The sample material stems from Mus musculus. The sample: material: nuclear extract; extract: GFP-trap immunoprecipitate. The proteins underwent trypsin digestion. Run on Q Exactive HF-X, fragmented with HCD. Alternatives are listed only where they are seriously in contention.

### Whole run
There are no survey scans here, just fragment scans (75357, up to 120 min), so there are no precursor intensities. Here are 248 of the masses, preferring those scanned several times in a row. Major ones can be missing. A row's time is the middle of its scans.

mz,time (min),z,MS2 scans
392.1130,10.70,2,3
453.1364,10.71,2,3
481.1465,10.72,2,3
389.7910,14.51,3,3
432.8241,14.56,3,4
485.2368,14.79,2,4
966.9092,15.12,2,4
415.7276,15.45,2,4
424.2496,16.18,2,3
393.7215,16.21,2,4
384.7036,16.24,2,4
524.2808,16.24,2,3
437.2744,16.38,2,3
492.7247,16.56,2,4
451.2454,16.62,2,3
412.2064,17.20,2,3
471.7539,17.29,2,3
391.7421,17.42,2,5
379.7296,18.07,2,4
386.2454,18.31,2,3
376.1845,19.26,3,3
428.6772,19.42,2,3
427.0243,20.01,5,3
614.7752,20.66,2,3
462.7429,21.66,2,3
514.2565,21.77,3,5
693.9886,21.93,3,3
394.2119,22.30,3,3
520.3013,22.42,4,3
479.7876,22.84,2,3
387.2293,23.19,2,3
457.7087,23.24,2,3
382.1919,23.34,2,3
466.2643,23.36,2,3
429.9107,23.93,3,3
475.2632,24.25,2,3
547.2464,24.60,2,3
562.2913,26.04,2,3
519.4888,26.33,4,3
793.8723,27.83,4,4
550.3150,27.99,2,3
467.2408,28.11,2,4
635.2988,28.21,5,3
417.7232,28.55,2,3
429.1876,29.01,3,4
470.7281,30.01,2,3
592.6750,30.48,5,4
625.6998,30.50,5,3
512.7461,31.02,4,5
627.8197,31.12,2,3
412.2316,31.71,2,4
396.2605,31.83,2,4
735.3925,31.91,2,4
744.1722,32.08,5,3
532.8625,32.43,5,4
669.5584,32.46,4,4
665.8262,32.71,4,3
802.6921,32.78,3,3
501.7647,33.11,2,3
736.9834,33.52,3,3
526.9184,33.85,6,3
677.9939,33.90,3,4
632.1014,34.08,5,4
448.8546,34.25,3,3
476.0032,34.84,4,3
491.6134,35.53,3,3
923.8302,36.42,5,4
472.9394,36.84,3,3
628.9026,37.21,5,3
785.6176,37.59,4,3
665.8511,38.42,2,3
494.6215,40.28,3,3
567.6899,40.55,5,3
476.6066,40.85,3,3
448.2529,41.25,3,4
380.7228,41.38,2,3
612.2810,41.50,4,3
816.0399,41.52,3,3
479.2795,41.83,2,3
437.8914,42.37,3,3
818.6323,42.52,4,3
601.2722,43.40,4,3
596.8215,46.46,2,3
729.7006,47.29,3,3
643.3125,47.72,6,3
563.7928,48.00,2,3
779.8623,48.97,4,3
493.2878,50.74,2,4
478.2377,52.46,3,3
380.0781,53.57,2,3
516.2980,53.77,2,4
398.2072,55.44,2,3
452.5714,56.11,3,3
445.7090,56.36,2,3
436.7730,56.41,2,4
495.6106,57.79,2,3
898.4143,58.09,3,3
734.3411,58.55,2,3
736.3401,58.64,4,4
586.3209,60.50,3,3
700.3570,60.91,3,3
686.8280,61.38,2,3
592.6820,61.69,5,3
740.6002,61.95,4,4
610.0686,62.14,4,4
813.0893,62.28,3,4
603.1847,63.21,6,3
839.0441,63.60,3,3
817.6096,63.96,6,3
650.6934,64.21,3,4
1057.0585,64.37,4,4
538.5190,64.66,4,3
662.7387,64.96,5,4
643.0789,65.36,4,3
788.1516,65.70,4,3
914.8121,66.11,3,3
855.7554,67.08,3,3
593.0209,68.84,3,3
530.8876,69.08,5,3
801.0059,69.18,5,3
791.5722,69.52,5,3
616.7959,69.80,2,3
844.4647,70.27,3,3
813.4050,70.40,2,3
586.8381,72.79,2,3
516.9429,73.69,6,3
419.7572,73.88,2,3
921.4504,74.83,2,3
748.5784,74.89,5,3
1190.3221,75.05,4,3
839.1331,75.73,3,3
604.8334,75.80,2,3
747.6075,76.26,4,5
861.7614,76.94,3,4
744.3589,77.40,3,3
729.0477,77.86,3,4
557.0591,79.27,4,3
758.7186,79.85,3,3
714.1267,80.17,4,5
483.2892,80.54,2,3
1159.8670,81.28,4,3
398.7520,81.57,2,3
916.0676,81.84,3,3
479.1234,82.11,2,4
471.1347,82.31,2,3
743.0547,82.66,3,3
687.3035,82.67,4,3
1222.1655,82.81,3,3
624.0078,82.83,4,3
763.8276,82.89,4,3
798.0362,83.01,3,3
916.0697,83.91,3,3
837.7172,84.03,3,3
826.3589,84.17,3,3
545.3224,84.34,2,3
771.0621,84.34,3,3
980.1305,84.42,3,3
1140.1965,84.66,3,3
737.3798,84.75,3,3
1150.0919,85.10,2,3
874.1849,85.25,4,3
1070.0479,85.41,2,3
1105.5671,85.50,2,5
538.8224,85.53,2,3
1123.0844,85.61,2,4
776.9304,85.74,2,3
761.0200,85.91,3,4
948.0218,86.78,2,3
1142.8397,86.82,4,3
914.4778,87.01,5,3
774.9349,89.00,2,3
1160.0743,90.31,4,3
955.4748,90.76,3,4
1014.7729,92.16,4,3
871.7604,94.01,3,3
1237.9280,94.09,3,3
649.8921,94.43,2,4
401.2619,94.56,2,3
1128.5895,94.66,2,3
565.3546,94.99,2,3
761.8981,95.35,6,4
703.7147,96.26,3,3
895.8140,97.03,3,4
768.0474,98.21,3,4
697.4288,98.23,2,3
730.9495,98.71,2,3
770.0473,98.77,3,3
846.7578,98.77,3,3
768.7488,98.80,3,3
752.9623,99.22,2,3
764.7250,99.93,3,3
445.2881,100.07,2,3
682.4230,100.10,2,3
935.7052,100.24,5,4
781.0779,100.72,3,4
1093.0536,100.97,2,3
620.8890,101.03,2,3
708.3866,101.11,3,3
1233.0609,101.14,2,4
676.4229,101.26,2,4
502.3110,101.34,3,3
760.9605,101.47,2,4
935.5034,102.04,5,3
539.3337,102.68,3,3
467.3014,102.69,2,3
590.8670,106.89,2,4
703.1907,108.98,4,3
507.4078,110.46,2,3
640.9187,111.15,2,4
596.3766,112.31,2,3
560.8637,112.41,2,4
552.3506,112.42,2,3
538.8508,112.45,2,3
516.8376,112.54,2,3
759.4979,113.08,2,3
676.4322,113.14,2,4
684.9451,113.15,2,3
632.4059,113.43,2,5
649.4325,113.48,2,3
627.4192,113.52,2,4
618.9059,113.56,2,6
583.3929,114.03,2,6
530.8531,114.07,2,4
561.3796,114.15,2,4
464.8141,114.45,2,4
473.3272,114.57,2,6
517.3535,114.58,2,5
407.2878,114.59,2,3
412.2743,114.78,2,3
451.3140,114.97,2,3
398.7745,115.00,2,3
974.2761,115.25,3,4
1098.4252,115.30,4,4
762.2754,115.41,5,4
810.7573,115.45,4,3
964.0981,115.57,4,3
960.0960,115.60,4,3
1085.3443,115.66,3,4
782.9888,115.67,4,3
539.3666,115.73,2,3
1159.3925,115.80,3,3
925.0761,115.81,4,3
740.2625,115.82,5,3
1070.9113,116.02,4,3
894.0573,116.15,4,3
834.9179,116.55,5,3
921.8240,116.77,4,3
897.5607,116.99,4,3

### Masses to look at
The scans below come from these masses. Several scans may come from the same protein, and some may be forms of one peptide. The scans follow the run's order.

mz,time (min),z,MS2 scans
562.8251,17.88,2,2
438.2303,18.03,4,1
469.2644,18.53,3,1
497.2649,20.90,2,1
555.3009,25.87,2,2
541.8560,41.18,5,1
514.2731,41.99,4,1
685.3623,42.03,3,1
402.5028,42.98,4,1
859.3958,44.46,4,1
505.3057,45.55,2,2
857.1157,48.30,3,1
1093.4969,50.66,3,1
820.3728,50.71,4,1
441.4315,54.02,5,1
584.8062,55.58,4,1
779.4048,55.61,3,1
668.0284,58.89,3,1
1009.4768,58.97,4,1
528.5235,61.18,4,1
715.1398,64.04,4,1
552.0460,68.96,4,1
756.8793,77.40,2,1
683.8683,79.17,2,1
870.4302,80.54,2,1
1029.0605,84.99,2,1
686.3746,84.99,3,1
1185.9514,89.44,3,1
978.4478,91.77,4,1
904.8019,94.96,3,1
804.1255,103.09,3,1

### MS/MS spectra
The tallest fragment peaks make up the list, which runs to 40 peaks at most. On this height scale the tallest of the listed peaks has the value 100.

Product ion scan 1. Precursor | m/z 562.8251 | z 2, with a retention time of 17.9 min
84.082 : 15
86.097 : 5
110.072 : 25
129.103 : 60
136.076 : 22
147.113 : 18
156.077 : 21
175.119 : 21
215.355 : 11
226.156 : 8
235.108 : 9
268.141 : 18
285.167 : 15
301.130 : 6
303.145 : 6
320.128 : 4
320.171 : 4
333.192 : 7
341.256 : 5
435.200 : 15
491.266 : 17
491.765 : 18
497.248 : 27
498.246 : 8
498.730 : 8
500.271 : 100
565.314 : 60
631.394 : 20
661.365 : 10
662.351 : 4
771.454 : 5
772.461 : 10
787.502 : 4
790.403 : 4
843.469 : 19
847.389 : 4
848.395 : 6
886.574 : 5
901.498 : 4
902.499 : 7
Explained peaks: no assignments
Match: unknown

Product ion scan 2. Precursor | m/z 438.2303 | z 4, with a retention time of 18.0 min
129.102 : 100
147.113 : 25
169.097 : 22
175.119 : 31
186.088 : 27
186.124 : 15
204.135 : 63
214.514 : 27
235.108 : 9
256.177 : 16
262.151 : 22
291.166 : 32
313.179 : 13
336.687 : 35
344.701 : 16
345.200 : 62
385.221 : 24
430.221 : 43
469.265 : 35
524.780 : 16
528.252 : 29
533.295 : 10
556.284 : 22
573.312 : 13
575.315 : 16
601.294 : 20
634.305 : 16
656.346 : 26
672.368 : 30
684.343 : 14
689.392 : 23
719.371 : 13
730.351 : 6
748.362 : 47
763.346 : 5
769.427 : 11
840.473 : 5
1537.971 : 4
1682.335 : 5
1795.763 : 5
Explained peaks: 175.12 [y1] | 262.15 [y2] | 528.25 [y4] | 656.35 [y5] | 769.43 [y6] | 840.47 [y7] | 469.27 [y8^2] | 313.18 [y8^3] | 256.18 [b2] | 385.22 [b3] | 556.28 [b5] | 684.34 [b6] | 524.78 [y9-18^2]
Match: RVENGQEPAIKHESR
Assignment confidence: high
From: Double-stranded RNA-specific adenosine deaminase (Adar, Q99MU3)

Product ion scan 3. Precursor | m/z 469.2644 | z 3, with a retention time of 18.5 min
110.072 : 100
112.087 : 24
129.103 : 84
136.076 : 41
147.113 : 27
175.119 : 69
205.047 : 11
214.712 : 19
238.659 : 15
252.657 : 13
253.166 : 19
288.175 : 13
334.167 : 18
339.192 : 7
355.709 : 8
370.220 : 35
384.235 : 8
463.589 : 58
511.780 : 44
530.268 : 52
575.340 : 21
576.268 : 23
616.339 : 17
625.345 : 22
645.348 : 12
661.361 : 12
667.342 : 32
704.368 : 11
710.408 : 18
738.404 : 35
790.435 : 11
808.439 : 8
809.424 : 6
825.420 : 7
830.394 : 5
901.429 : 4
Explained peaks: 175.12 [y1] | 370.22 [y6^2] | 511.78 [y9^2] | 384.24 [b3] | 667.34 [b6] | 738.40 [b7] | 825.42 [b8] | 616.34 [b11^2] | 645.35 [y11-17^2] | 463.59 [prec-17^3] | 110.07 [Imm-H] | 112.09 [Imm-R-17]
Match: VQRPGEASHLRR
Assignment confidence: fairly high
From: Myotubularin-related protein 5 (Sbf1, Q6ZPE2)

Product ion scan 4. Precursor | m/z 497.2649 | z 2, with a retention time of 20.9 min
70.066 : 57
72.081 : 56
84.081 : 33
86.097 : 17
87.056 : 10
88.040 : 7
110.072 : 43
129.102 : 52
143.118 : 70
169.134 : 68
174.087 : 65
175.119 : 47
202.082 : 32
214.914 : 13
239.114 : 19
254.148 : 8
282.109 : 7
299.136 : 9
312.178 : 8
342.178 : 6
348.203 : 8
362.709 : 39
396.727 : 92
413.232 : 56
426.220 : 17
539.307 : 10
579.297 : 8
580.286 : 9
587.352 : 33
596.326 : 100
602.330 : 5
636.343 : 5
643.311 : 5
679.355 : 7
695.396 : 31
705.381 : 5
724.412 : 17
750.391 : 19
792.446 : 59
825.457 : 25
Explained peaks: 175.12 [y1] | 312.18 [y2] | 426.22 [y3] | 539.31 [y4] | 596.33 [y5] | 695.40 [y6] | 348.20 [y6^2] | 792.45 [y7] | 396.73 [y7^2] | 202.08 [b2] | 299.14 [b3] | 579.30 [y5-17] | 282.11 [b3-17] | 87.06 [a1] | 174.09 [a2] | 254.15 [int PVG] | 70.07 [Imm-P] | 72.08 [Imm-V] | 86.10 [Imm-L/I] | 110.07 [Imm-H]
Match: NSPVGINHR
Assignment confidence: high
From: Mitochondrial import inner membrane translocase subunit Tim17-A (Timm17a, Q9Z0V8)

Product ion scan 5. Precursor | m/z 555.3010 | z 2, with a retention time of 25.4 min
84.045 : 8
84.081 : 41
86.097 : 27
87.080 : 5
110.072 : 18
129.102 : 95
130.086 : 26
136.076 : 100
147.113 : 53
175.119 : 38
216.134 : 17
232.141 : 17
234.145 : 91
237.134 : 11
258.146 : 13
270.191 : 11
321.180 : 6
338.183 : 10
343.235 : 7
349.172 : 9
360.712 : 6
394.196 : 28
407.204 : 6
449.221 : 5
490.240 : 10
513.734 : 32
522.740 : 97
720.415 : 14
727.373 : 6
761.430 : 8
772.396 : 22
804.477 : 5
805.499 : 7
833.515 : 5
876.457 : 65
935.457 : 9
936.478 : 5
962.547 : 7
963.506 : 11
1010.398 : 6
Explained peaks: 147.11 [y1] | 234.15 [y2] | 349.17 [y3] | 761.43 [b7] | 876.46 [b8] | 130.09 [y1-17] | 216.13 [y2-18] | 936.48 [y8-17] | 129.10 [a2] | 84.08 [Imm-K-17] | 136.08 [Imm-Y]
Match: VGRVSVYDSK
Assignment confidence: fairly high
From: Double-stranded RNA-specific adenosine deaminase (Adar, Q99MU3)

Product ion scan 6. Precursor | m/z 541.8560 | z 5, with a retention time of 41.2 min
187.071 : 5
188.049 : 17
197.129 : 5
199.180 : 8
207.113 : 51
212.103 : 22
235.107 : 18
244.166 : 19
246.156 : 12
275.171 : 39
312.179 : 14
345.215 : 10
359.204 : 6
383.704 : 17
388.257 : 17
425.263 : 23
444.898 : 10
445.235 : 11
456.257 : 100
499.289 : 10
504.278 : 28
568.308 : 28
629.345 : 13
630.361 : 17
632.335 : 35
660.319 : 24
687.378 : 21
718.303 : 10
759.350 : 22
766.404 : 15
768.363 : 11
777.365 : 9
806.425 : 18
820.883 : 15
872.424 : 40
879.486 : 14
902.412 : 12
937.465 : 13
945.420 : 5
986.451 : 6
Explained peaks: 359.20 [y3] | 456.26 [y4] | 806.43 [y8] | 937.47 [y9] | 660.32 [y13^2] | 777.37 [y15^2] | 820.88 [y16^2] | 235.11 [b2] | 768.36 [y15-18^2] | 207.11 [a2]
Match: YADSSGRNTLSSFSSAHMGGHVPSPR
Assignment confidence: fairly high
From: a variant or close relative of Myotubularin-related protein 5 (Sbf1, Q6ZPE2)

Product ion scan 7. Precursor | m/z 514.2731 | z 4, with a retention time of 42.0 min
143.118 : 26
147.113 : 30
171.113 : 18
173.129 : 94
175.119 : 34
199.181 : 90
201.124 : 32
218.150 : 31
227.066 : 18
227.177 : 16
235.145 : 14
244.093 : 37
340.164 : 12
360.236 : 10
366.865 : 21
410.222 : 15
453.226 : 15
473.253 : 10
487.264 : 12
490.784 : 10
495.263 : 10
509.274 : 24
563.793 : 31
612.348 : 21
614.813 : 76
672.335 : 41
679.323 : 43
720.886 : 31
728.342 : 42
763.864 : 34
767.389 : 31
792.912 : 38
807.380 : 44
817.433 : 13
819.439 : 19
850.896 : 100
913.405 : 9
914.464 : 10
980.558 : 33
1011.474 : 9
Explained peaks: 147.11 [y1] | 218.15 [y2] | 509.27 [y4] | 980.56 [y8] | 490.78 [y8^2] | 720.89 [y12^2] | 792.91 [y14^2] | 914.46 [y16^2] | 227.18 [b2] | 201.12 [y2-17] | 199.18 [a2]
Match: LIDQSGPPHEPKFVYQAK
Assignment confidence: fairly high
From: Double-stranded RNA-specific adenosine deaminase (Adar, Q99MU3)

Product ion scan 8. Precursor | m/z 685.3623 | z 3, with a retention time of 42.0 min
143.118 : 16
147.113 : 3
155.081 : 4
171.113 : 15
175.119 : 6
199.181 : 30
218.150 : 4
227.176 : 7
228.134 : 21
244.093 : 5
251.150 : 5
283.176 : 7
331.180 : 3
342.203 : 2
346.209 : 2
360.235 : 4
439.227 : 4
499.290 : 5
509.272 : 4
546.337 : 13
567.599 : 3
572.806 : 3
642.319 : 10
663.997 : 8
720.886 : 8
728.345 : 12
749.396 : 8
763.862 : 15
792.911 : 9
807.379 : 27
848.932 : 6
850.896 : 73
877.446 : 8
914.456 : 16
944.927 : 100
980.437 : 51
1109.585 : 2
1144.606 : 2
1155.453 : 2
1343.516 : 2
The same neutral mass as scan 7, at another charge and at about the same time. Shared peaks include that scan's b2, y1, y2, y4, y12^2, y14^2 and y16^2.
Explained peaks: 147.11 [y1] | 218.15 [y2] | 346.21 [y3] | 509.27 [y4] | 720.89 [y12^2] | 749.40 [y13^2] | 792.91 [y14^2] | 914.46 [y16^2] | 227.18 [b2] | 342.20 [b3] | 199.18 [a2]
Match: LIDQSGPPHEPKFVYQAK
Assignment confidence: high
From: Double-stranded RNA-specific adenosine deaminase (Adar, Q99MU3)

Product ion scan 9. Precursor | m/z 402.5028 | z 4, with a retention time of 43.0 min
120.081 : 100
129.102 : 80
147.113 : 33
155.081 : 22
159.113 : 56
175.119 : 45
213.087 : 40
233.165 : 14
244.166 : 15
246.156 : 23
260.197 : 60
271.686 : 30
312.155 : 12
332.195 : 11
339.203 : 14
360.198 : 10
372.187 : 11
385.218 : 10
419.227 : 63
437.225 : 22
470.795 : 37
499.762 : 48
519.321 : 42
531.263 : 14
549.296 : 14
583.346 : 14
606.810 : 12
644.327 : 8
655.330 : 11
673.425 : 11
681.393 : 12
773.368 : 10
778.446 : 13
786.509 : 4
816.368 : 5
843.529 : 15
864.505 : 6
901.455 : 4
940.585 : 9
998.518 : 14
Explained peaks: 147.11 [y1] | 260.20 [y2] | 673.43 [y6] | 786.51 [y7] | 843.53 [y8] | 940.59 [y9] | 470.80 [y9^2] | 519.32 [y10^2] | 129.10 [y1-18] | 339.20 [int PGLA]
Match: LKQSLPPGLAVKDLK
Assignment confidence: high
From: Large ribosomal subunit protein eL38 (Rpl38, Q9JJI8)
Likely co-fragmented peptide: LSVPDVPKEHFGQR [z=4] - 175.12 [y1] | 360.20 [y3] | 644.33 [y5] | 773.37 [y6] | 998.52 [y8]

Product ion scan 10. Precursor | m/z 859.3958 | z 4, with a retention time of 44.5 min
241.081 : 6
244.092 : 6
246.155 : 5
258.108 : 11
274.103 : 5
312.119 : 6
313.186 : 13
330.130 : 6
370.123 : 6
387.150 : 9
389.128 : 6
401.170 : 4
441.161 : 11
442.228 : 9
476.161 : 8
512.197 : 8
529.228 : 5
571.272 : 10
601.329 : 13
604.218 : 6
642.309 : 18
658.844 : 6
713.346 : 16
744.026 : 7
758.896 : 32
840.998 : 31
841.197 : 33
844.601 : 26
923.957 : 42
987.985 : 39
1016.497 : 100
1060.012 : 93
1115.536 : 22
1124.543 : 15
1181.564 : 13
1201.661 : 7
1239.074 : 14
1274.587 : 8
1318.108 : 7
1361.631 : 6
Explained peaks: 1201.66 [y10] | 601.33 [y10^2] | 658.84 [y11^2] | 758.90 [y13^2] | 923.96 [y16^2] | 987.99 [y18^2] | 1016.50 [y19^2] | 1060.01 [y20^2] | 1181.56 [y22^2] | 1239.07 [y23^2] | 1274.59 [y24^2] | 1318.11 [y25^2] | 1361.63 [y26^2] | 313.19 [b3] | 442.23 [b4] | 571.27 [b5] | 642.31 [b6] | 713.35 [b7] | 1115.54 [y21-17^2] | 244.09 [int DQ] | 258.11 [int QE] | 274.10 [int SAD] | 312.12 [int EEA-18] | 330.13 [int EEA] | 387.15 [int QEE] | 389.13 [int SADD]
Match: ALQEEAASSADDQSGGANTDSLDESMAPNKIRR
Assignment confidence: high
From: Double-stranded RNA-specific adenosine deaminase (Adar, Q99MU3)

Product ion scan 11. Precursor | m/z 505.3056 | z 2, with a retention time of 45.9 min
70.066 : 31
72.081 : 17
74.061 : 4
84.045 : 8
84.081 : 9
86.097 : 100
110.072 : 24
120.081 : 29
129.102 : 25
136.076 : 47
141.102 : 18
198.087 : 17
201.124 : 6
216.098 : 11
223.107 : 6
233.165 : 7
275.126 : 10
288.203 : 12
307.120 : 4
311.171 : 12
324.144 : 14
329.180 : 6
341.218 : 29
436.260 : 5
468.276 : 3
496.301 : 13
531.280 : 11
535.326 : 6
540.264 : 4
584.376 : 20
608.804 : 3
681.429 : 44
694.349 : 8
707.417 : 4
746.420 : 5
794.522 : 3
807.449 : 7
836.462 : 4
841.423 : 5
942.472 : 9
Explained peaks: 584.38 [y6] | 681.43 [y7] | 341.22 [y7^2] | 216.10 [b2] | 329.18 [b3] | 129.10 [y1-18] | 198.09 [b2-18] | 311.17 [b3-18] | 746.42 [b8-18] | 496.30 [prec-18^2] | 201.12 [int SL] | 535.33 [int PPGLAV] | 70.07 [Imm-P] | 72.08 [Imm-V] | 84.05 [Imm-Q-17] | 84.08 [Imm-K-17] | 86.10 [Imm-L/I]
Match: QSLPPGLAVK
Assignment confidence: fairly high
From: Large ribosomal subunit protein eL38 (Rpl38, Q9JJI8)

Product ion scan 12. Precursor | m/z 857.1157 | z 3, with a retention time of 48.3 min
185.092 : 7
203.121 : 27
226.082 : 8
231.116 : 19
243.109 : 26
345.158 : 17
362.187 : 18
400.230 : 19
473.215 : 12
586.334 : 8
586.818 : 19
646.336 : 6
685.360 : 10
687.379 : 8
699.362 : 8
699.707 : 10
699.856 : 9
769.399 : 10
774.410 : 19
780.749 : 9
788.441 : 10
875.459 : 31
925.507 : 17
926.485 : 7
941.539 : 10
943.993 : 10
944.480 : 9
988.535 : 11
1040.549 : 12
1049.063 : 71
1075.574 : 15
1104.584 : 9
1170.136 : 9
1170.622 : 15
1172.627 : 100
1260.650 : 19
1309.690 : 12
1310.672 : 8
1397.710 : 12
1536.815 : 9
Explained peaks: 400.23 [y3] | 586.33 [y5] | 687.38 [y6] | 774.41 [y7] | 875.46 [y8] | 988.54 [y9] | 1075.57 [y10] | 1172.63 [y11] | 586.82 [y11^2] | 1309.69 [y12] | 1536.82 [y14] | 943.99 [y17^2] | 1049.06 [y19^2] | 231.12 [b2] | 345.16 [b3] | 473.22 [b4] | 1260.65 [b11] | 1397.71 [b12] | 699.36 [b12^2] | 646.34 [y12-18^2] | 1040.55 [y19-17^2] | 1104.58 [y20-17^2] | 203.12 [a2] | 185.09 [int PS] | 243.11 [int NQ]
Match: VMNQPLNHVNLHPSITSTSVPQR
Assignment confidence: high
From: WW domain-containing transcription regulator protein 1 (Wwtr1, Q9EPK5)

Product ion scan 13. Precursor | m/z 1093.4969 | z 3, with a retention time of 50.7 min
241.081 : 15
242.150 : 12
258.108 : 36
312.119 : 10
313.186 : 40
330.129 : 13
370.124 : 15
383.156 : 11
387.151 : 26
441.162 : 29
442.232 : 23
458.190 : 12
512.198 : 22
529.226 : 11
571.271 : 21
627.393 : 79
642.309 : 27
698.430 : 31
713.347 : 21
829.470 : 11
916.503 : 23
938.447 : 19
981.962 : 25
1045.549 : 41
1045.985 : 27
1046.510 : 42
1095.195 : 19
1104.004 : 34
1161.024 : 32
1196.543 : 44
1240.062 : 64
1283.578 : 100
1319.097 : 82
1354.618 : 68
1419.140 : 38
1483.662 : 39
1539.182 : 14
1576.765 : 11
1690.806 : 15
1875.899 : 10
Compared with scan 10, this peptide measures about 156.09 Da lighter. Shared peaks include that scan's b3, b4, b5, b6 and b7. Moved by the same mass, divided by the ion's charge: scan 10's y19^2 to 938.45 (y18^2 here), y20^2 to 981.96 (y19^2 here), y23^2 to 1161.02 (y22^2 here), y24^2 to 1196.54 (y23^2 here), y25^2 to 1240.06 (y24^2 here).
Explained peaks: 627.39 [y5] | 698.43 [y6] | 829.47 [y7] | 916.50 [y8] | 1045.55 [y9] | 1576.77 [y14] | 1690.81 [y15] | 1875.90 [y18] | 938.45 [y18^2] | 981.96 [y19^2] | 1045.99 [y20^2] | 1161.02 [y22^2] | 1196.54 [y23^2] | 1240.06 [y24^2] | 1283.58 [y25^2] | 1319.10 [y26^2] | 1354.62 [y27^2] | 1419.14 [y28^2] | 1483.66 [y29^2] | 313.19 [b3] | 442.23 [b4] | 571.27 [b5] | 642.31 [b6] | 713.35 [b7] | 1539.18 [y30-17^2] | 242.15 [int LQ] | 258.11 [int QE] | 312.12 [int EEA-18] | 330.13 [int EEA] | 387.15 [int QEE] | 458.19 [int QEEA]
Match: ALQEEAASSADDQSGGANTDSLDESMAPNKIR
Assignment confidence: high
From: Double-stranded RNA-specific adenosine deaminase (Adar, Q99MU3)

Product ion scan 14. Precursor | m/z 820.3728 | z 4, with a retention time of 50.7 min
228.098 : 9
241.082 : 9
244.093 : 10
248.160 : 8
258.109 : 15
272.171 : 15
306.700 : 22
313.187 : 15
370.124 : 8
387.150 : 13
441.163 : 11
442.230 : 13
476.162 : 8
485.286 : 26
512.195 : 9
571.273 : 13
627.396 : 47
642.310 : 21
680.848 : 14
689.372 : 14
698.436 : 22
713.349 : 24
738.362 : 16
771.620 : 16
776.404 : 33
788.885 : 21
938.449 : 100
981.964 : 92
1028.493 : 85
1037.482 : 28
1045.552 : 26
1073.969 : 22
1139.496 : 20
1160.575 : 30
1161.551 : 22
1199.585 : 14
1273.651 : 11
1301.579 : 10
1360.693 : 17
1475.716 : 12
The same neutral mass as scan 13, at another charge and at about the same time. Recurring here: that scan's b5, b6, b7, y5, y6, y9, y18^2 and y19^2.
Explained peaks: 627.40 [y5] | 698.44 [y6] | 1045.55 [y9] | 1160.58 [y10] | 1273.65 [y11] | 1360.69 [y12] | 680.85 [y12^2] | 1475.72 [y13] | 738.36 [y13^2] | 788.89 [y14^2] | 938.45 [y18^2] | 981.96 [y19^2] | 313.19 [b3] | 442.23 [b4] | 571.27 [b5] | 642.31 [b6] | 713.35 [b7] | 1037.48 [y20-17^2] | 244.09 [int DQ] | 258.11 [int QE] | 387.15 [int QEE]
Match: ALQEEAASSADDQSGGANTDSLDESMAPNKIR
Assignment confidence: fairly high
From: Double-stranded RNA-specific adenosine deaminase (Adar, Q99MU3)

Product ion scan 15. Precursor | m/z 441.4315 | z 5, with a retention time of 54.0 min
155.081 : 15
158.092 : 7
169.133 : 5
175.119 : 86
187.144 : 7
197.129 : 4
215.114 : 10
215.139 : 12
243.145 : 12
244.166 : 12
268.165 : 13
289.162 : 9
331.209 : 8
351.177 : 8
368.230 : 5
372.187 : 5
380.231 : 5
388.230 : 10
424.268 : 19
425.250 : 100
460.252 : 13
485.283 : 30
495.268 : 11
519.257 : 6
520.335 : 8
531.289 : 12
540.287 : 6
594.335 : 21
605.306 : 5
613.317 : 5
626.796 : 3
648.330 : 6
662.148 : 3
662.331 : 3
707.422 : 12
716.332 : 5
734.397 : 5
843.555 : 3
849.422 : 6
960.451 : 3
Explained peaks: 244.17 [y2] | 495.27 [y4] | 594.34 [y5] | 707.42 [y6] | 372.19 [b4] | 519.26 [b5] | 626.80 [b11^2] | 289.16 [y5-17^2]
Match: DGKAFEDGLRYPFIVNHPK
Assignment confidence: fairly high
From: Double-stranded RNA-specific adenosine deaminase (Adar, Q99MU3)

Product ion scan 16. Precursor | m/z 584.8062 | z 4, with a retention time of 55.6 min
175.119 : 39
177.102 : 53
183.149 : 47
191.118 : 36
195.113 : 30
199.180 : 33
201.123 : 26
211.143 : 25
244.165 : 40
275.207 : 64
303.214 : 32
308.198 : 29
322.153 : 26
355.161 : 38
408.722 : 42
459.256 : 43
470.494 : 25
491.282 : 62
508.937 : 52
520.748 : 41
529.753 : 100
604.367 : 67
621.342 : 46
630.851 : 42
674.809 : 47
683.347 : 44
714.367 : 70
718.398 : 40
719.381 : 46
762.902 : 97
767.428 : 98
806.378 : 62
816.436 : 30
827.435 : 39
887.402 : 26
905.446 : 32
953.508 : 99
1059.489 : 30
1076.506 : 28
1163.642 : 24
Explained peaks: 275.21 [y2] | 491.28 [y4] | 604.37 [y5] | 767.43 [y6] | 953.51 [y7] | 1163.64 [y9] | 630.85 [y10^2] | 1076.51 [b10] | 887.40 [b8-17] | 1059.49 [b10-17] | 529.75 [b10-18^2] | 683.35 [b13-18^2] | 308.20 [int PPI]
Match: QGDVYRQGATPPIWYLTDKK
Assignment confidence: fairly high
From: Double-stranded RNA-specific adenosine deaminase (Adar, Q99MU3)

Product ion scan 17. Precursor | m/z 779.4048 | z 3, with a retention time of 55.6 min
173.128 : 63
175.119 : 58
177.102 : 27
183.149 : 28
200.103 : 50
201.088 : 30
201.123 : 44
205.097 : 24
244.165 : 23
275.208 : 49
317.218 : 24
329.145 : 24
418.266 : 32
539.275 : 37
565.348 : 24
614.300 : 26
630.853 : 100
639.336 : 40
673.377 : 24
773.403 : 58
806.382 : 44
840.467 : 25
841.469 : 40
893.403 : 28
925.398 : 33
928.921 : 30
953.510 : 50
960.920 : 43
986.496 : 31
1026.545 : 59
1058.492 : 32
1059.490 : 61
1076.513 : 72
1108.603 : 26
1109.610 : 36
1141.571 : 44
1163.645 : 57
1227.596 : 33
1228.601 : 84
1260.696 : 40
The same neutral mass as scan 16, at another charge and at about the same time. Shared peaks include that scan's b10, y2, y7, y9 and y10^2.
Explained peaks: 275.21 [y2] | 953.51 [y7] | 1163.65 [y9] | 1260.70 [y10] | 630.85 [y10^2] | 1076.51 [b10] | 1058.49 [b10-18] | 1059.49 [b10-17] | 773.40 [prec-18^3]
Match: QGDVYRQGATPPIWYLTDKK
Assignment confidence: low
From: Double-stranded RNA-specific adenosine deaminase (Adar, Q99MU3), if the peptide is right
Likely co-fragmented peptide: AGAESDGQFQFTGIK [z=2] - 200.10 [b3] | 317.22 [y3] | 329.15 [b4] | 418.27 [y4] | 1227.60 [y11]

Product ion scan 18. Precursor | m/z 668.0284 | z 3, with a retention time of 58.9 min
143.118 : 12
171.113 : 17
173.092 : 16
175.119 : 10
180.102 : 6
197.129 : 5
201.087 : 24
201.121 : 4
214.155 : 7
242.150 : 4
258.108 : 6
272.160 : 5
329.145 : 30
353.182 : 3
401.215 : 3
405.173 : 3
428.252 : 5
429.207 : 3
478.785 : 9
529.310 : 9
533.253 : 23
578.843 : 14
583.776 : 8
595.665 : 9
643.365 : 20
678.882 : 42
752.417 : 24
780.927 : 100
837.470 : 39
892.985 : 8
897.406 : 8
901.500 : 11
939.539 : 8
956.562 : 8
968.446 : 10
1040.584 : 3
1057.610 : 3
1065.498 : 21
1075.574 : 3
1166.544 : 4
Explained peaks: 175.12 [y1] | 956.56 [y9] | 478.79 [y9^2] | 1057.61 [y10] | 529.31 [y10^2] | 578.84 [y11^2] | 643.37 [y12^2] | 678.88 [y13^2] | 752.42 [y14^2] | 780.93 [y15^2] | 837.47 [y16^2] | 901.50 [y17^2] | 201.09 [b2] | 329.15 [b3] | 939.54 [y9-17] | 1040.58 [y10-17] | 892.99 [y17-17^2] | 173.09 [a2] | 143.12 [int LG-28] | 171.11 [int LG] | 197.13 [int PV] | 214.16 [int QL-28] | 242.15 [int QL] | 258.11 [int EQ] | 272.16 [int ASL] | 405.17 [int GFAE]
Match: AEQLGFAEVTPVTGASLRR
Assignment confidence: high
From: Double-stranded RNA-specific adenosine deaminase (Adar, Q99MU3)

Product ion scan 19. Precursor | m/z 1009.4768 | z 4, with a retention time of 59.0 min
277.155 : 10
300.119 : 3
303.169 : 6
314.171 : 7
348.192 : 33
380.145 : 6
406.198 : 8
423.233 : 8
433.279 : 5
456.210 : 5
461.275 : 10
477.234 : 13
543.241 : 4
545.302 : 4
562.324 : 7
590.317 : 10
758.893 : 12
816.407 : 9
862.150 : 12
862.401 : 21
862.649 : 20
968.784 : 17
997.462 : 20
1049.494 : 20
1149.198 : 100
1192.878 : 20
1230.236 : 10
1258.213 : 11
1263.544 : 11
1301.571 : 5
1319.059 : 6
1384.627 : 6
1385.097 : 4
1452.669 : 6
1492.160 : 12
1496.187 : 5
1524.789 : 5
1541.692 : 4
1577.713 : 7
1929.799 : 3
Explained peaks: 423.23 [y7^2] | 758.89 [y13^2] | 816.41 [y14^2] | 997.46 [y27^3] | 1049.49 [y29^3] | 1149.20 [y32^3] | 348.19 [b3] | 461.28 [b4] | 590.32 [b5] | 433.28 [a4] | 562.32 [a5] | 277.16 [int LY] | 300.12 [int PSD] | 406.20 [int YLE] | 456.21 [int PTQE] | 543.24 [int PSDGVS]
Match: ALYLEPSDGVSPTQETGEAQSQDDERSALDVASEQRR
Assignment confidence: low
From: Myotubularin-related protein 5 (Sbf1, Q6ZPE2), if the peptide is right

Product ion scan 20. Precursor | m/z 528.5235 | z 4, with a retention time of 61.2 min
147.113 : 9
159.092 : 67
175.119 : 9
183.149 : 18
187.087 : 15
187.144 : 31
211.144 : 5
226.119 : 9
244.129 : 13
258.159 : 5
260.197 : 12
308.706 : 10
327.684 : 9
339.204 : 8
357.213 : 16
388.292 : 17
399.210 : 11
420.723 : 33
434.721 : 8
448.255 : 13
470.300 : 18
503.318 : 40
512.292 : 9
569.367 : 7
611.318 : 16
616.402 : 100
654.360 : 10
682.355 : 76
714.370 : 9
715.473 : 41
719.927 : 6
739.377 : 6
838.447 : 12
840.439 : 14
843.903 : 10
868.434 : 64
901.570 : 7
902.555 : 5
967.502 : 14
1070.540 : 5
Explained peaks: 175.12 [y1] | 399.21 [y3] | 512.29 [y4] | 714.37 [y6] | 1070.54 [y9] | 843.90 [y15^2] | 187.14 [a2]
Match: TLPLSGSTFHDQIAMLSHR
Assignment confidence: fairly high
From: Double-stranded RNA-specific adenosine deaminase (Adar, Q99MU3)

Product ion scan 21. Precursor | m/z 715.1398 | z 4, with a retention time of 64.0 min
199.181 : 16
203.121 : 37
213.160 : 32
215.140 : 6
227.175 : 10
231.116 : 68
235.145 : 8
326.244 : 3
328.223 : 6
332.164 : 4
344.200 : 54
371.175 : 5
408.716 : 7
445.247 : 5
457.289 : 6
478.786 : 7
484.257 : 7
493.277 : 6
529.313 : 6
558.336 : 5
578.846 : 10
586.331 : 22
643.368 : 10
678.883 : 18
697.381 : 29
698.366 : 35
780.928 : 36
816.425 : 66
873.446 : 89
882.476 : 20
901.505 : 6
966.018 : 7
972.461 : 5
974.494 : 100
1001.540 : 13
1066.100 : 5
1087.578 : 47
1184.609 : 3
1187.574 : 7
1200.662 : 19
Compared with scan 18, the neutral mass is about 855.47 Da heavier. The peaks in common include scan 18's y9^2, y10^2, y11^2, y12^2, y13^2, y15^2 and y17^2. Shifted by that mass: scan 18's b3 to 1184.61 (b11 here).
Explained peaks: 478.79 [y9^2] | 529.31 [y10^2] | 578.85 [y11^2] | 643.37 [y12^2] | 678.88 [y13^2] | 780.93 [y15^2] | 901.51 [y17^2] | 966.02 [y18^2] | 1001.54 [y19^2] | 882.48 [y25^3] | 213.16 [b2] | 326.24 [b3] | 1184.61 [b11]
Match: VLIGESEKAEQLGFAEVTPVTGASLRR
Assignment confidence: fairly high
From: Double-stranded RNA-specific adenosine deaminase (Adar, Q99MU3)
Likely co-fragmented peptide: MVIITGPPEAQFK [z=2] - 231.12 [b2] | 344.20 [b3] | 493.28 [y4] | 558.34 [b5] | 816.43 [y7] | 873.45 [y8] | 974.49 [y9] | 1087.58 [y10] | 1200.66 [y11]

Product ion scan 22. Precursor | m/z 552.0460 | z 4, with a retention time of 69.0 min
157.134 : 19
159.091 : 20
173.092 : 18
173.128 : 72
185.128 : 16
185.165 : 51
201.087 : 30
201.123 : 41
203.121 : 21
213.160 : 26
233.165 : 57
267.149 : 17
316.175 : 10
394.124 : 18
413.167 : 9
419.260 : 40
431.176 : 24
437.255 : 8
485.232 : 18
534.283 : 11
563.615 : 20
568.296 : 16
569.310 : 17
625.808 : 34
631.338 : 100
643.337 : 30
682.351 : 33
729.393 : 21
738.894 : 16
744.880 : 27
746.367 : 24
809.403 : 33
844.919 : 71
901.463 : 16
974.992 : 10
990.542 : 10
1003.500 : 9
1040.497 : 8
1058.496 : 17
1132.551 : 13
Explained peaks: 437.26 [y3] | 568.30 [y9^2] | 625.81 [y10^2] | 682.35 [y11^2] | 738.89 [y12^2] | 534.28 [y18^4] | 729.39 [b7]
Match: ARDVTSVLIDLERQGDVYR
Assignment confidence: fairly high
From: Double-stranded RNA-specific adenosine deaminase (Adar, Q99MU3)

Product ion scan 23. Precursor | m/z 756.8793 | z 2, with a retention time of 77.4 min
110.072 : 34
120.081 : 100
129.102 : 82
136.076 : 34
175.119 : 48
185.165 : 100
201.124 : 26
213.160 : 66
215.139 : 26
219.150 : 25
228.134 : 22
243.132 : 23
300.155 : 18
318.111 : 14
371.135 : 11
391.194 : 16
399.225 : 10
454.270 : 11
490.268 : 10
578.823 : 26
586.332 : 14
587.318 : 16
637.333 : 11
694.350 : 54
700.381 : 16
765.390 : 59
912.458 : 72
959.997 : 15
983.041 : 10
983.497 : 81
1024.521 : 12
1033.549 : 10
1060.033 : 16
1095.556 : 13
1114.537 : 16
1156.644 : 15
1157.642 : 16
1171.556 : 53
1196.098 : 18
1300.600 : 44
Explained peaks: 175.12 [y1] | 391.19 [y3] | 637.33 [y5] | 694.35 [y6] | 765.39 [y7] | 912.46 [y8] | 983.50 [y9] | 1114.54 [y10] | 1171.56 [y11] | 1300.60 [y12] | 213.16 [b2] | 399.23 [b4] | 185.17 [a2] | 215.14 [int LE-28] | 243.13 [int LE] | 300.16 [int LEG] | 318.11 [int EGM] | 120.08 [Imm-F]
Match: VLEGMAFAGFVSER
Assignment confidence: high
From: Myotubularin-related protein 5 (Sbf1, Q6ZPE2)

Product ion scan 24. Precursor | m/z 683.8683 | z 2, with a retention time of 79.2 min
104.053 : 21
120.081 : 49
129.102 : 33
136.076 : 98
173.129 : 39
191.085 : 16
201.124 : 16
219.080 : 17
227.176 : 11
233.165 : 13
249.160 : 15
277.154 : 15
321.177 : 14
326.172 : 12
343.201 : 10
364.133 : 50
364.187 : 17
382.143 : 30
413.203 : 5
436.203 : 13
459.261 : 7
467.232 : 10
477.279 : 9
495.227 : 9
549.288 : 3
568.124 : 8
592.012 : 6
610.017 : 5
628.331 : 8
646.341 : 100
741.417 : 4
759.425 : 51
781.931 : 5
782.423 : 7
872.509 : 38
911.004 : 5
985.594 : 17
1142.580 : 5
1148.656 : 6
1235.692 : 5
Explained peaks: 321.18 [y3] | 436.20 [y4] | 549.29 [y5] | 646.34 [y6] | 759.43 [y7] | 872.51 [y8] | 985.59 [y9] | 1148.66 [y10] | 1235.69 [y11] | 219.08 [b2] | 382.14 [b3] | 495.23 [b4] | 129.10 [y1-18] | 628.33 [y6-18] | 741.42 [y7-18] | 364.13 [b3-18] | 191.09 [a2] | 467.23 [a4] | 227.18 [int LL] | 249.16 [int YL-28] | 277.15 [int YL] | 326.17 [int PLD] | 364.19 [int SYL] | 413.20 [int PLDS] | 104.05 [Imm-M] | 136.08 [Imm-Y]
Match: MSYLLLPLDSSK
Assignment confidence: high
From: Myotubularin-related protein 5 (Sbf1, Q6ZPE2)

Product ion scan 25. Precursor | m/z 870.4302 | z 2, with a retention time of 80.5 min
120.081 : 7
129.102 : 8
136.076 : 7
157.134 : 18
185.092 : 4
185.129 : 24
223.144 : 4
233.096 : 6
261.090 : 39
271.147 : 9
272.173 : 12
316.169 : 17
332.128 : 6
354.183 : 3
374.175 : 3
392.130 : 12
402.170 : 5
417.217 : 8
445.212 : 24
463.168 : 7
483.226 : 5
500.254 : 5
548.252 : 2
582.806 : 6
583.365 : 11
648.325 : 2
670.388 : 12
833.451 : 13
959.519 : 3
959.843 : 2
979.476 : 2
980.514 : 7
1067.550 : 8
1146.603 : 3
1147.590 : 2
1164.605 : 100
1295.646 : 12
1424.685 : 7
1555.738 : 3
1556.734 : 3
Explained peaks: 272.17 [y2] | 670.39 [y6] | 833.45 [y7] | 980.51 [y8] | 1067.55 [y9] | 1164.61 [y10] | 582.81 [y10^2] | 1295.65 [y11] | 648.33 [y11^2] | 1424.69 [y12] | 1555.74 [y13] | 185.13 [b2] | 316.17 [b3] | 445.21 [b4] | 1146.60 [y10-18] | 157.13 [a2] | 417.22 [a4] | 185.09 [int PS] | 233.10 [int ME-28] | 261.09 [int ME] | 374.18 [int IME] | 392.13 [int MEM] | 120.08 [Imm-F] | 136.08 [Imm-Y] | 1556.73 [y13 isotope]
Match: AIMEMPSFYSPTLPR
Assignment confidence: high
From: Double-stranded RNA-specific adenosine deaminase (Adar, Q99MU3)

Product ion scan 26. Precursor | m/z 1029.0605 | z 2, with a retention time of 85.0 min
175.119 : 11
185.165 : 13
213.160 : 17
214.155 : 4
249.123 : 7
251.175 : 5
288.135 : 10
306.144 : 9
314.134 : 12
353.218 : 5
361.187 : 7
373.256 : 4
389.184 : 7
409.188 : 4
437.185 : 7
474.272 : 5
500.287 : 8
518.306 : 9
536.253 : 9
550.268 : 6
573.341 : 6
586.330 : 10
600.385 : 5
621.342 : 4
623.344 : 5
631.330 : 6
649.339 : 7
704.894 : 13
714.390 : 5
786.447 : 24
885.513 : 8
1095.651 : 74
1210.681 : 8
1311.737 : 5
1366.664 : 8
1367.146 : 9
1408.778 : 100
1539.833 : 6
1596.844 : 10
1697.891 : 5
Explained peaks: 175.12 [y1] | 373.26 [y3] | 600.39 [y5] | 786.45 [y7] | 885.51 [y8] | 1095.65 [y10] | 1210.68 [y11] | 1311.74 [y12] | 1408.78 [y13] | 704.89 [y13^2] | 1539.83 [y14] | 1596.84 [y15] | 1697.89 [y16] | 213.16 [b2] | 649.34 [b6] | 500.29 [b5-18] | 631.33 [b6-18] | 185.17 [a2] | 621.34 [a6] | 249.12 [int FT] | 288.14 [int FTG-18] | 306.14 [int FTG] | 314.13 [int PTD] | 437.19 [int FTGM] | 623.34 [int PTDPLV]
Match: VIFTGMPTDPLVGEQVVVR
Assignment confidence: high
From: Myotubularin-related protein 5 (Sbf1, Q6ZPE2)

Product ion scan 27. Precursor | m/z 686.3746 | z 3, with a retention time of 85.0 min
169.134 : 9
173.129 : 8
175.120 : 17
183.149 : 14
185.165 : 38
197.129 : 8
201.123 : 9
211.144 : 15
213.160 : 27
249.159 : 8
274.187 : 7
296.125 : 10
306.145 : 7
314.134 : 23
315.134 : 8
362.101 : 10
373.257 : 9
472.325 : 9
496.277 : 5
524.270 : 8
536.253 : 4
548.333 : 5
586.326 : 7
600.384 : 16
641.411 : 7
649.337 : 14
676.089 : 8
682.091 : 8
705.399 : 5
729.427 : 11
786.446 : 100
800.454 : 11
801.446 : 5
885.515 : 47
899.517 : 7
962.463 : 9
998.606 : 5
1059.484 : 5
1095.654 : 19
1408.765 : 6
Same neutral mass as scan 26, at another charge and at about the same time. Recurring here: scan 26's b6, y1, y3, y5, y7, y8, y10 and y13.
Explained peaks: 175.12 [y1] | 274.19 [y2] | 373.26 [y3] | 472.33 [y4] | 600.38 [y5] | 729.43 [y6] | 786.45 [y7] | 885.52 [y8] | 998.61 [y9] | 1095.65 [y10] | 548.33 [y10^2] | 1408.77 [y13] | 213.16 [b2] | 649.34 [b6] | 962.46 [b9] | 185.17 [a2] | 183.15 [int PL-28] | 211.14 [int PL] | 296.13 [int PTD-18] | 306.15 [int FTG] | 314.13 [int PTD] | 496.28 [int PLVGE] | 524.27 [int PTDPL]
Match: VIFTGMPTDPLVGEQVVVR
Assignment confidence: high
From: Myotubularin-related protein 5 (Sbf1, Q6ZPE2)

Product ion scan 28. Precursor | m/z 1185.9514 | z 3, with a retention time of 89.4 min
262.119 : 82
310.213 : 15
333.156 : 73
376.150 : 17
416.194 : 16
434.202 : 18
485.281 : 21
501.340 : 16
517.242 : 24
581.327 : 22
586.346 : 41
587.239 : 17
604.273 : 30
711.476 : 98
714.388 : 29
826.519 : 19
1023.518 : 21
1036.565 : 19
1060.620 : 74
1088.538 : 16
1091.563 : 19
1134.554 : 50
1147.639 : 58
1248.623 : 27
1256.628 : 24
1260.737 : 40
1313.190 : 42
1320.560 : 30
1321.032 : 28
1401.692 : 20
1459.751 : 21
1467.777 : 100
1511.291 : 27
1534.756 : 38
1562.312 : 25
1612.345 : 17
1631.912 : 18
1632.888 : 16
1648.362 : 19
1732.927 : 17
Explained peaks: 501.34 [y4] | 711.48 [y6] | 826.52 [y7] | 1060.62 [y9] | 1147.64 [y10] | 1260.74 [y11] | 1631.91 [y15] | 1732.93 [y16] | 1091.56 [y20^2] | 1256.63 [y23^2] | 1313.19 [y24^2] | 1467.78 [y27^2] | 1511.29 [y28^2] | 1612.35 [y30^2] | 262.12 [b2] | 333.16 [b3] | 434.20 [b4] | 416.19 [b4-18] | 517.24 [b5-18] | 604.27 [b6-18] | 310.21 [int PLV]
Match: NFATTSPLVLQDSSFNTTSNGILSPHDPLLQIK
Assignment confidence: high
From: Glutamine and serine-rich protein 1 (Qser1, A0A338P6K9)

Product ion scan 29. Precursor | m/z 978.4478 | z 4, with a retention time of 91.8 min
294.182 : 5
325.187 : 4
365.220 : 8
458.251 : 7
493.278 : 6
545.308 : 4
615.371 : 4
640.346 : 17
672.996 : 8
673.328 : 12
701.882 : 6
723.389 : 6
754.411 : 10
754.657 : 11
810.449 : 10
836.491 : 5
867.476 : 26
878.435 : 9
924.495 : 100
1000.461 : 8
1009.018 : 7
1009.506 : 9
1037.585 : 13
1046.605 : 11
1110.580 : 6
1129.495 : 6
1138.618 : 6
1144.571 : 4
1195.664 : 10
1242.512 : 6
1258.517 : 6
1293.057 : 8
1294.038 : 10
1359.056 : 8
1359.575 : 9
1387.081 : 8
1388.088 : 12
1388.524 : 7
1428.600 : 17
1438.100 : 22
Explained peaks: 294.18 [y2] | 365.22 [y3] | 493.28 [y4] | 640.35 [y5] | 810.45 [y7] | 867.48 [y8] | 924.50 [y9] | 1037.59 [y10] | 1138.62 [y11] | 1195.66 [y12] | 1242.51 [b21^2] | 1293.06 [b22^2] | 1387.08 [b24^2] | 1428.60 [b25-18^2]
Match: (ac)-M(ox)EEYAREPCPWRIVDDCGGAFTMGTIGGGIFQAFK
Assignment confidence: medium
Competing matches: (ac)-MEEYAREPCPWRIVDDCGGAFTM(ox)GTIGGGIFQAFK (very low)
From: Mitochondrial import inner membrane translocase subunit Tim17-A (Timm17a, Q9Z0V8)

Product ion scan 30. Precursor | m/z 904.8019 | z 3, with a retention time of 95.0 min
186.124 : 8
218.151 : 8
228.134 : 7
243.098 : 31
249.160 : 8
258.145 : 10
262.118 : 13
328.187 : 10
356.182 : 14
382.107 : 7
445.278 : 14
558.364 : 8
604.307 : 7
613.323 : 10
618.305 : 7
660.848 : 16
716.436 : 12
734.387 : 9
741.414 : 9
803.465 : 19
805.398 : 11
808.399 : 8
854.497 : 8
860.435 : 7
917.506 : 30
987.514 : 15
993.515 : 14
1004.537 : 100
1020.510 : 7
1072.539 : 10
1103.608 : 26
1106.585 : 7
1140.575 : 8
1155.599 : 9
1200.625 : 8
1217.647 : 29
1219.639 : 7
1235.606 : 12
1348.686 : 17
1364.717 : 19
Explained peaks: 218.15 [y2] | 445.28 [y4] | 558.36 [y5] | 716.44 [y7] | 803.47 [y8] | 917.51 [y9] | 1004.54 [y10] | 1103.61 [y11] | 1217.65 [y12] | 1364.72 [y13] | 243.10 [b2] | 356.18 [b3] | 613.32 [b5] | 741.41 [b6] | 854.50 [b7] | 1072.54 [b9] | 1235.61 [b10] | 618.31 [b10^2] | 1348.69 [b11] | 805.40 [b13^2] | 987.51 [y10-17] | 1200.63 [y12-17] | 328.19 [a3] | 228.13 [int LN] | 258.15 [int KE] | 262.12 [int FN] | 382.11 [int CDY]
Match: (ac)-AEIKEKICDYLFNVSNSSALNLAK
Assignment confidence: high
From: Double-stranded RNA-specific adenosine deaminase (Adar, Q99MU3)

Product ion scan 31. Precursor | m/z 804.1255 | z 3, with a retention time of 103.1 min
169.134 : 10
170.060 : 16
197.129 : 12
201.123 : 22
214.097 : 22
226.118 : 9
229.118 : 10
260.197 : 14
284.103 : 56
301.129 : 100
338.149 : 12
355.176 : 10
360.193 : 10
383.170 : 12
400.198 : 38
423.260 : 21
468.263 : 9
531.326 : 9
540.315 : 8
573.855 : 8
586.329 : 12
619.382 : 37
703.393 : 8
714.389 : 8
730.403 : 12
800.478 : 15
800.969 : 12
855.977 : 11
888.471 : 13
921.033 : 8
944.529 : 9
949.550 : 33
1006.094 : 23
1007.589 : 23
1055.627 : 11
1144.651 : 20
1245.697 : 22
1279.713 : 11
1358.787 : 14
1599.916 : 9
Explained peaks: 260.20 [y2] | 423.26 [y3] | 619.38 [y5] | 1007.59 [y8] | 1144.65 [y9] | 1245.70 [y10] | 1358.79 [y11] | 1599.92 [y14] | 800.48 [y14^2] | 921.03 [y16^2] | 949.55 [y17^2] | 1006.09 [y18^2] | 1055.63 [y19^2] | 301.13 [b2] | 400.20 [b3] | 730.40 [y6-17] | 855.98 [y15-17^2] | 284.10 [b2-17] | 383.17 [b3-17] | 169.13 [int PV-28] | 197.13 [int PV] | 226.12 [int QP] | 360.19 [int PVY]
Match: WNVLGLQGALLTHFLQPVYLK
Assignment confidence: high
From: Double-stranded RNA-specific adenosine deaminase (Adar, Q99MU3)

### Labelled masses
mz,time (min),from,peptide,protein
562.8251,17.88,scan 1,unlabelled,-
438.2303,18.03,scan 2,RVENGQEPAIKHESR,Adar
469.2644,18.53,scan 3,VQRPGEASHLRR,Sbf1
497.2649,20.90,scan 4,NSPVGINHR,Timm17a
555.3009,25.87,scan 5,VGRVSVYDSK,Adar
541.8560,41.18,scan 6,YADSSGRNTLSSFSSAHMGGHVPSPR,a variant or close relative of Sbf1
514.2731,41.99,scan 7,LIDQSGPPHEPKFVYQAK,Adar
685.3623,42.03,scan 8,LIDQSGPPHEPKFVYQAK,Adar
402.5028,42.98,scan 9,LKQSLPPGLAVKDLK,Rpl38
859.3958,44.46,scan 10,ALQEEAASSADDQSGGANTDSLDESMAPNKIRR,Adar
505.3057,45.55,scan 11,QSLPPGLAVK,Rpl38
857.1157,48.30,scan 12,VMNQPLNHVNLHPSITSTSVPQR,Wwtr1
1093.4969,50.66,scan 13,ALQEEAASSADDQSGGANTDSLDESMAPNKIR,Adar
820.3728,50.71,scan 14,ALQEEAASSADDQSGGANTDSLDESMAPNKIR,Adar
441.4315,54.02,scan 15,DGKAFEDGLRYPFIVNHPK,Adar
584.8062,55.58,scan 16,QGDVYRQGATPPIWYLTDKK,Adar
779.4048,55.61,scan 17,QGDVYRQGATPPIWYLTDKK (uncertain),"Adar, if the peptide is right"
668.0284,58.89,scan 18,AEQLGFAEVTPVTGASLRR,Adar
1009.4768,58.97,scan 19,ALYLEPSDGVSPTQETGEAQSQDDERSALDVASEQRR (uncertain),"Sbf1, if the peptide is right"
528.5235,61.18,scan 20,TLPLSGSTFHDQIAMLSHR,Adar
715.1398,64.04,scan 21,VLIGESEKAEQLGFAEVTPVTGASLRR,Adar
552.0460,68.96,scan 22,ARDVTSVLIDLERQGDVYR,Adar
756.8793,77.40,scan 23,VLEGMAFAGFVSER,Sbf1
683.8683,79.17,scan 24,MSYLLLPLDSSK,Sbf1
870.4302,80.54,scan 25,AIMEMPSFYSPTLPR,Adar
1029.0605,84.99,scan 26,VIFTGMPTDPLVGEQVVVR,Sbf1
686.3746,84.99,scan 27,VIFTGMPTDPLVGEQVVVR,Sbf1
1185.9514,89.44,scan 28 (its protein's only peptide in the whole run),NFATTSPLVLQDSSFNTTSNGILSPHDPLLQIK,Qser1 (rests on one peptide)
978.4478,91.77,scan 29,(ac)-M(ox)EEYAREPCPWRIVDDCGGAFTMGTIGGGIFQAFK (site uncertain),Timm17a
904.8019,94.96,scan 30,(ac)-AEIKEKICDYLFNVSNSSALNLAK,Adar
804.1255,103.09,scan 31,WNVLGLQGALLTHFLQPVYLK,Adar

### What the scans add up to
- Scans 2, 5, 7, 8, 10, 13, 14, 15, 16, 18, 20, 21, 22, 25, 30 and 31: 14 peptides of Double-stranded RNA-specific adenosine deaminase (Adar, Q99MU3). These scans cover residues 250-273, 280-312, 361-375, 428-442, 632-664, 695-712, 740-766, 781-799, 992-1012 and 1036-1064 of its 1178 residues. Scan 17 may belong here too.
- Scans 3, 6, 23, 24, 26 and 27: 5 peptides of Myotubularin-related protein 5 (Sbf1, Q6ZPE2) or of its close relatives. Scan 19 may belong here too.
- Scans 4 and 29: 2 peptides of Mitochondrial import inner membrane translocase subunit Tim17-A (Timm17a, Q9Z0V8). These scans cover residues 1-35 and 39-47 of its 171 residues.
- Scans 9 and 11: 2 peptides of Large ribosomal subunit protein eL38 (Rpl38, Q9JJI8). These scans cover residues 56-70 of its 70 residues.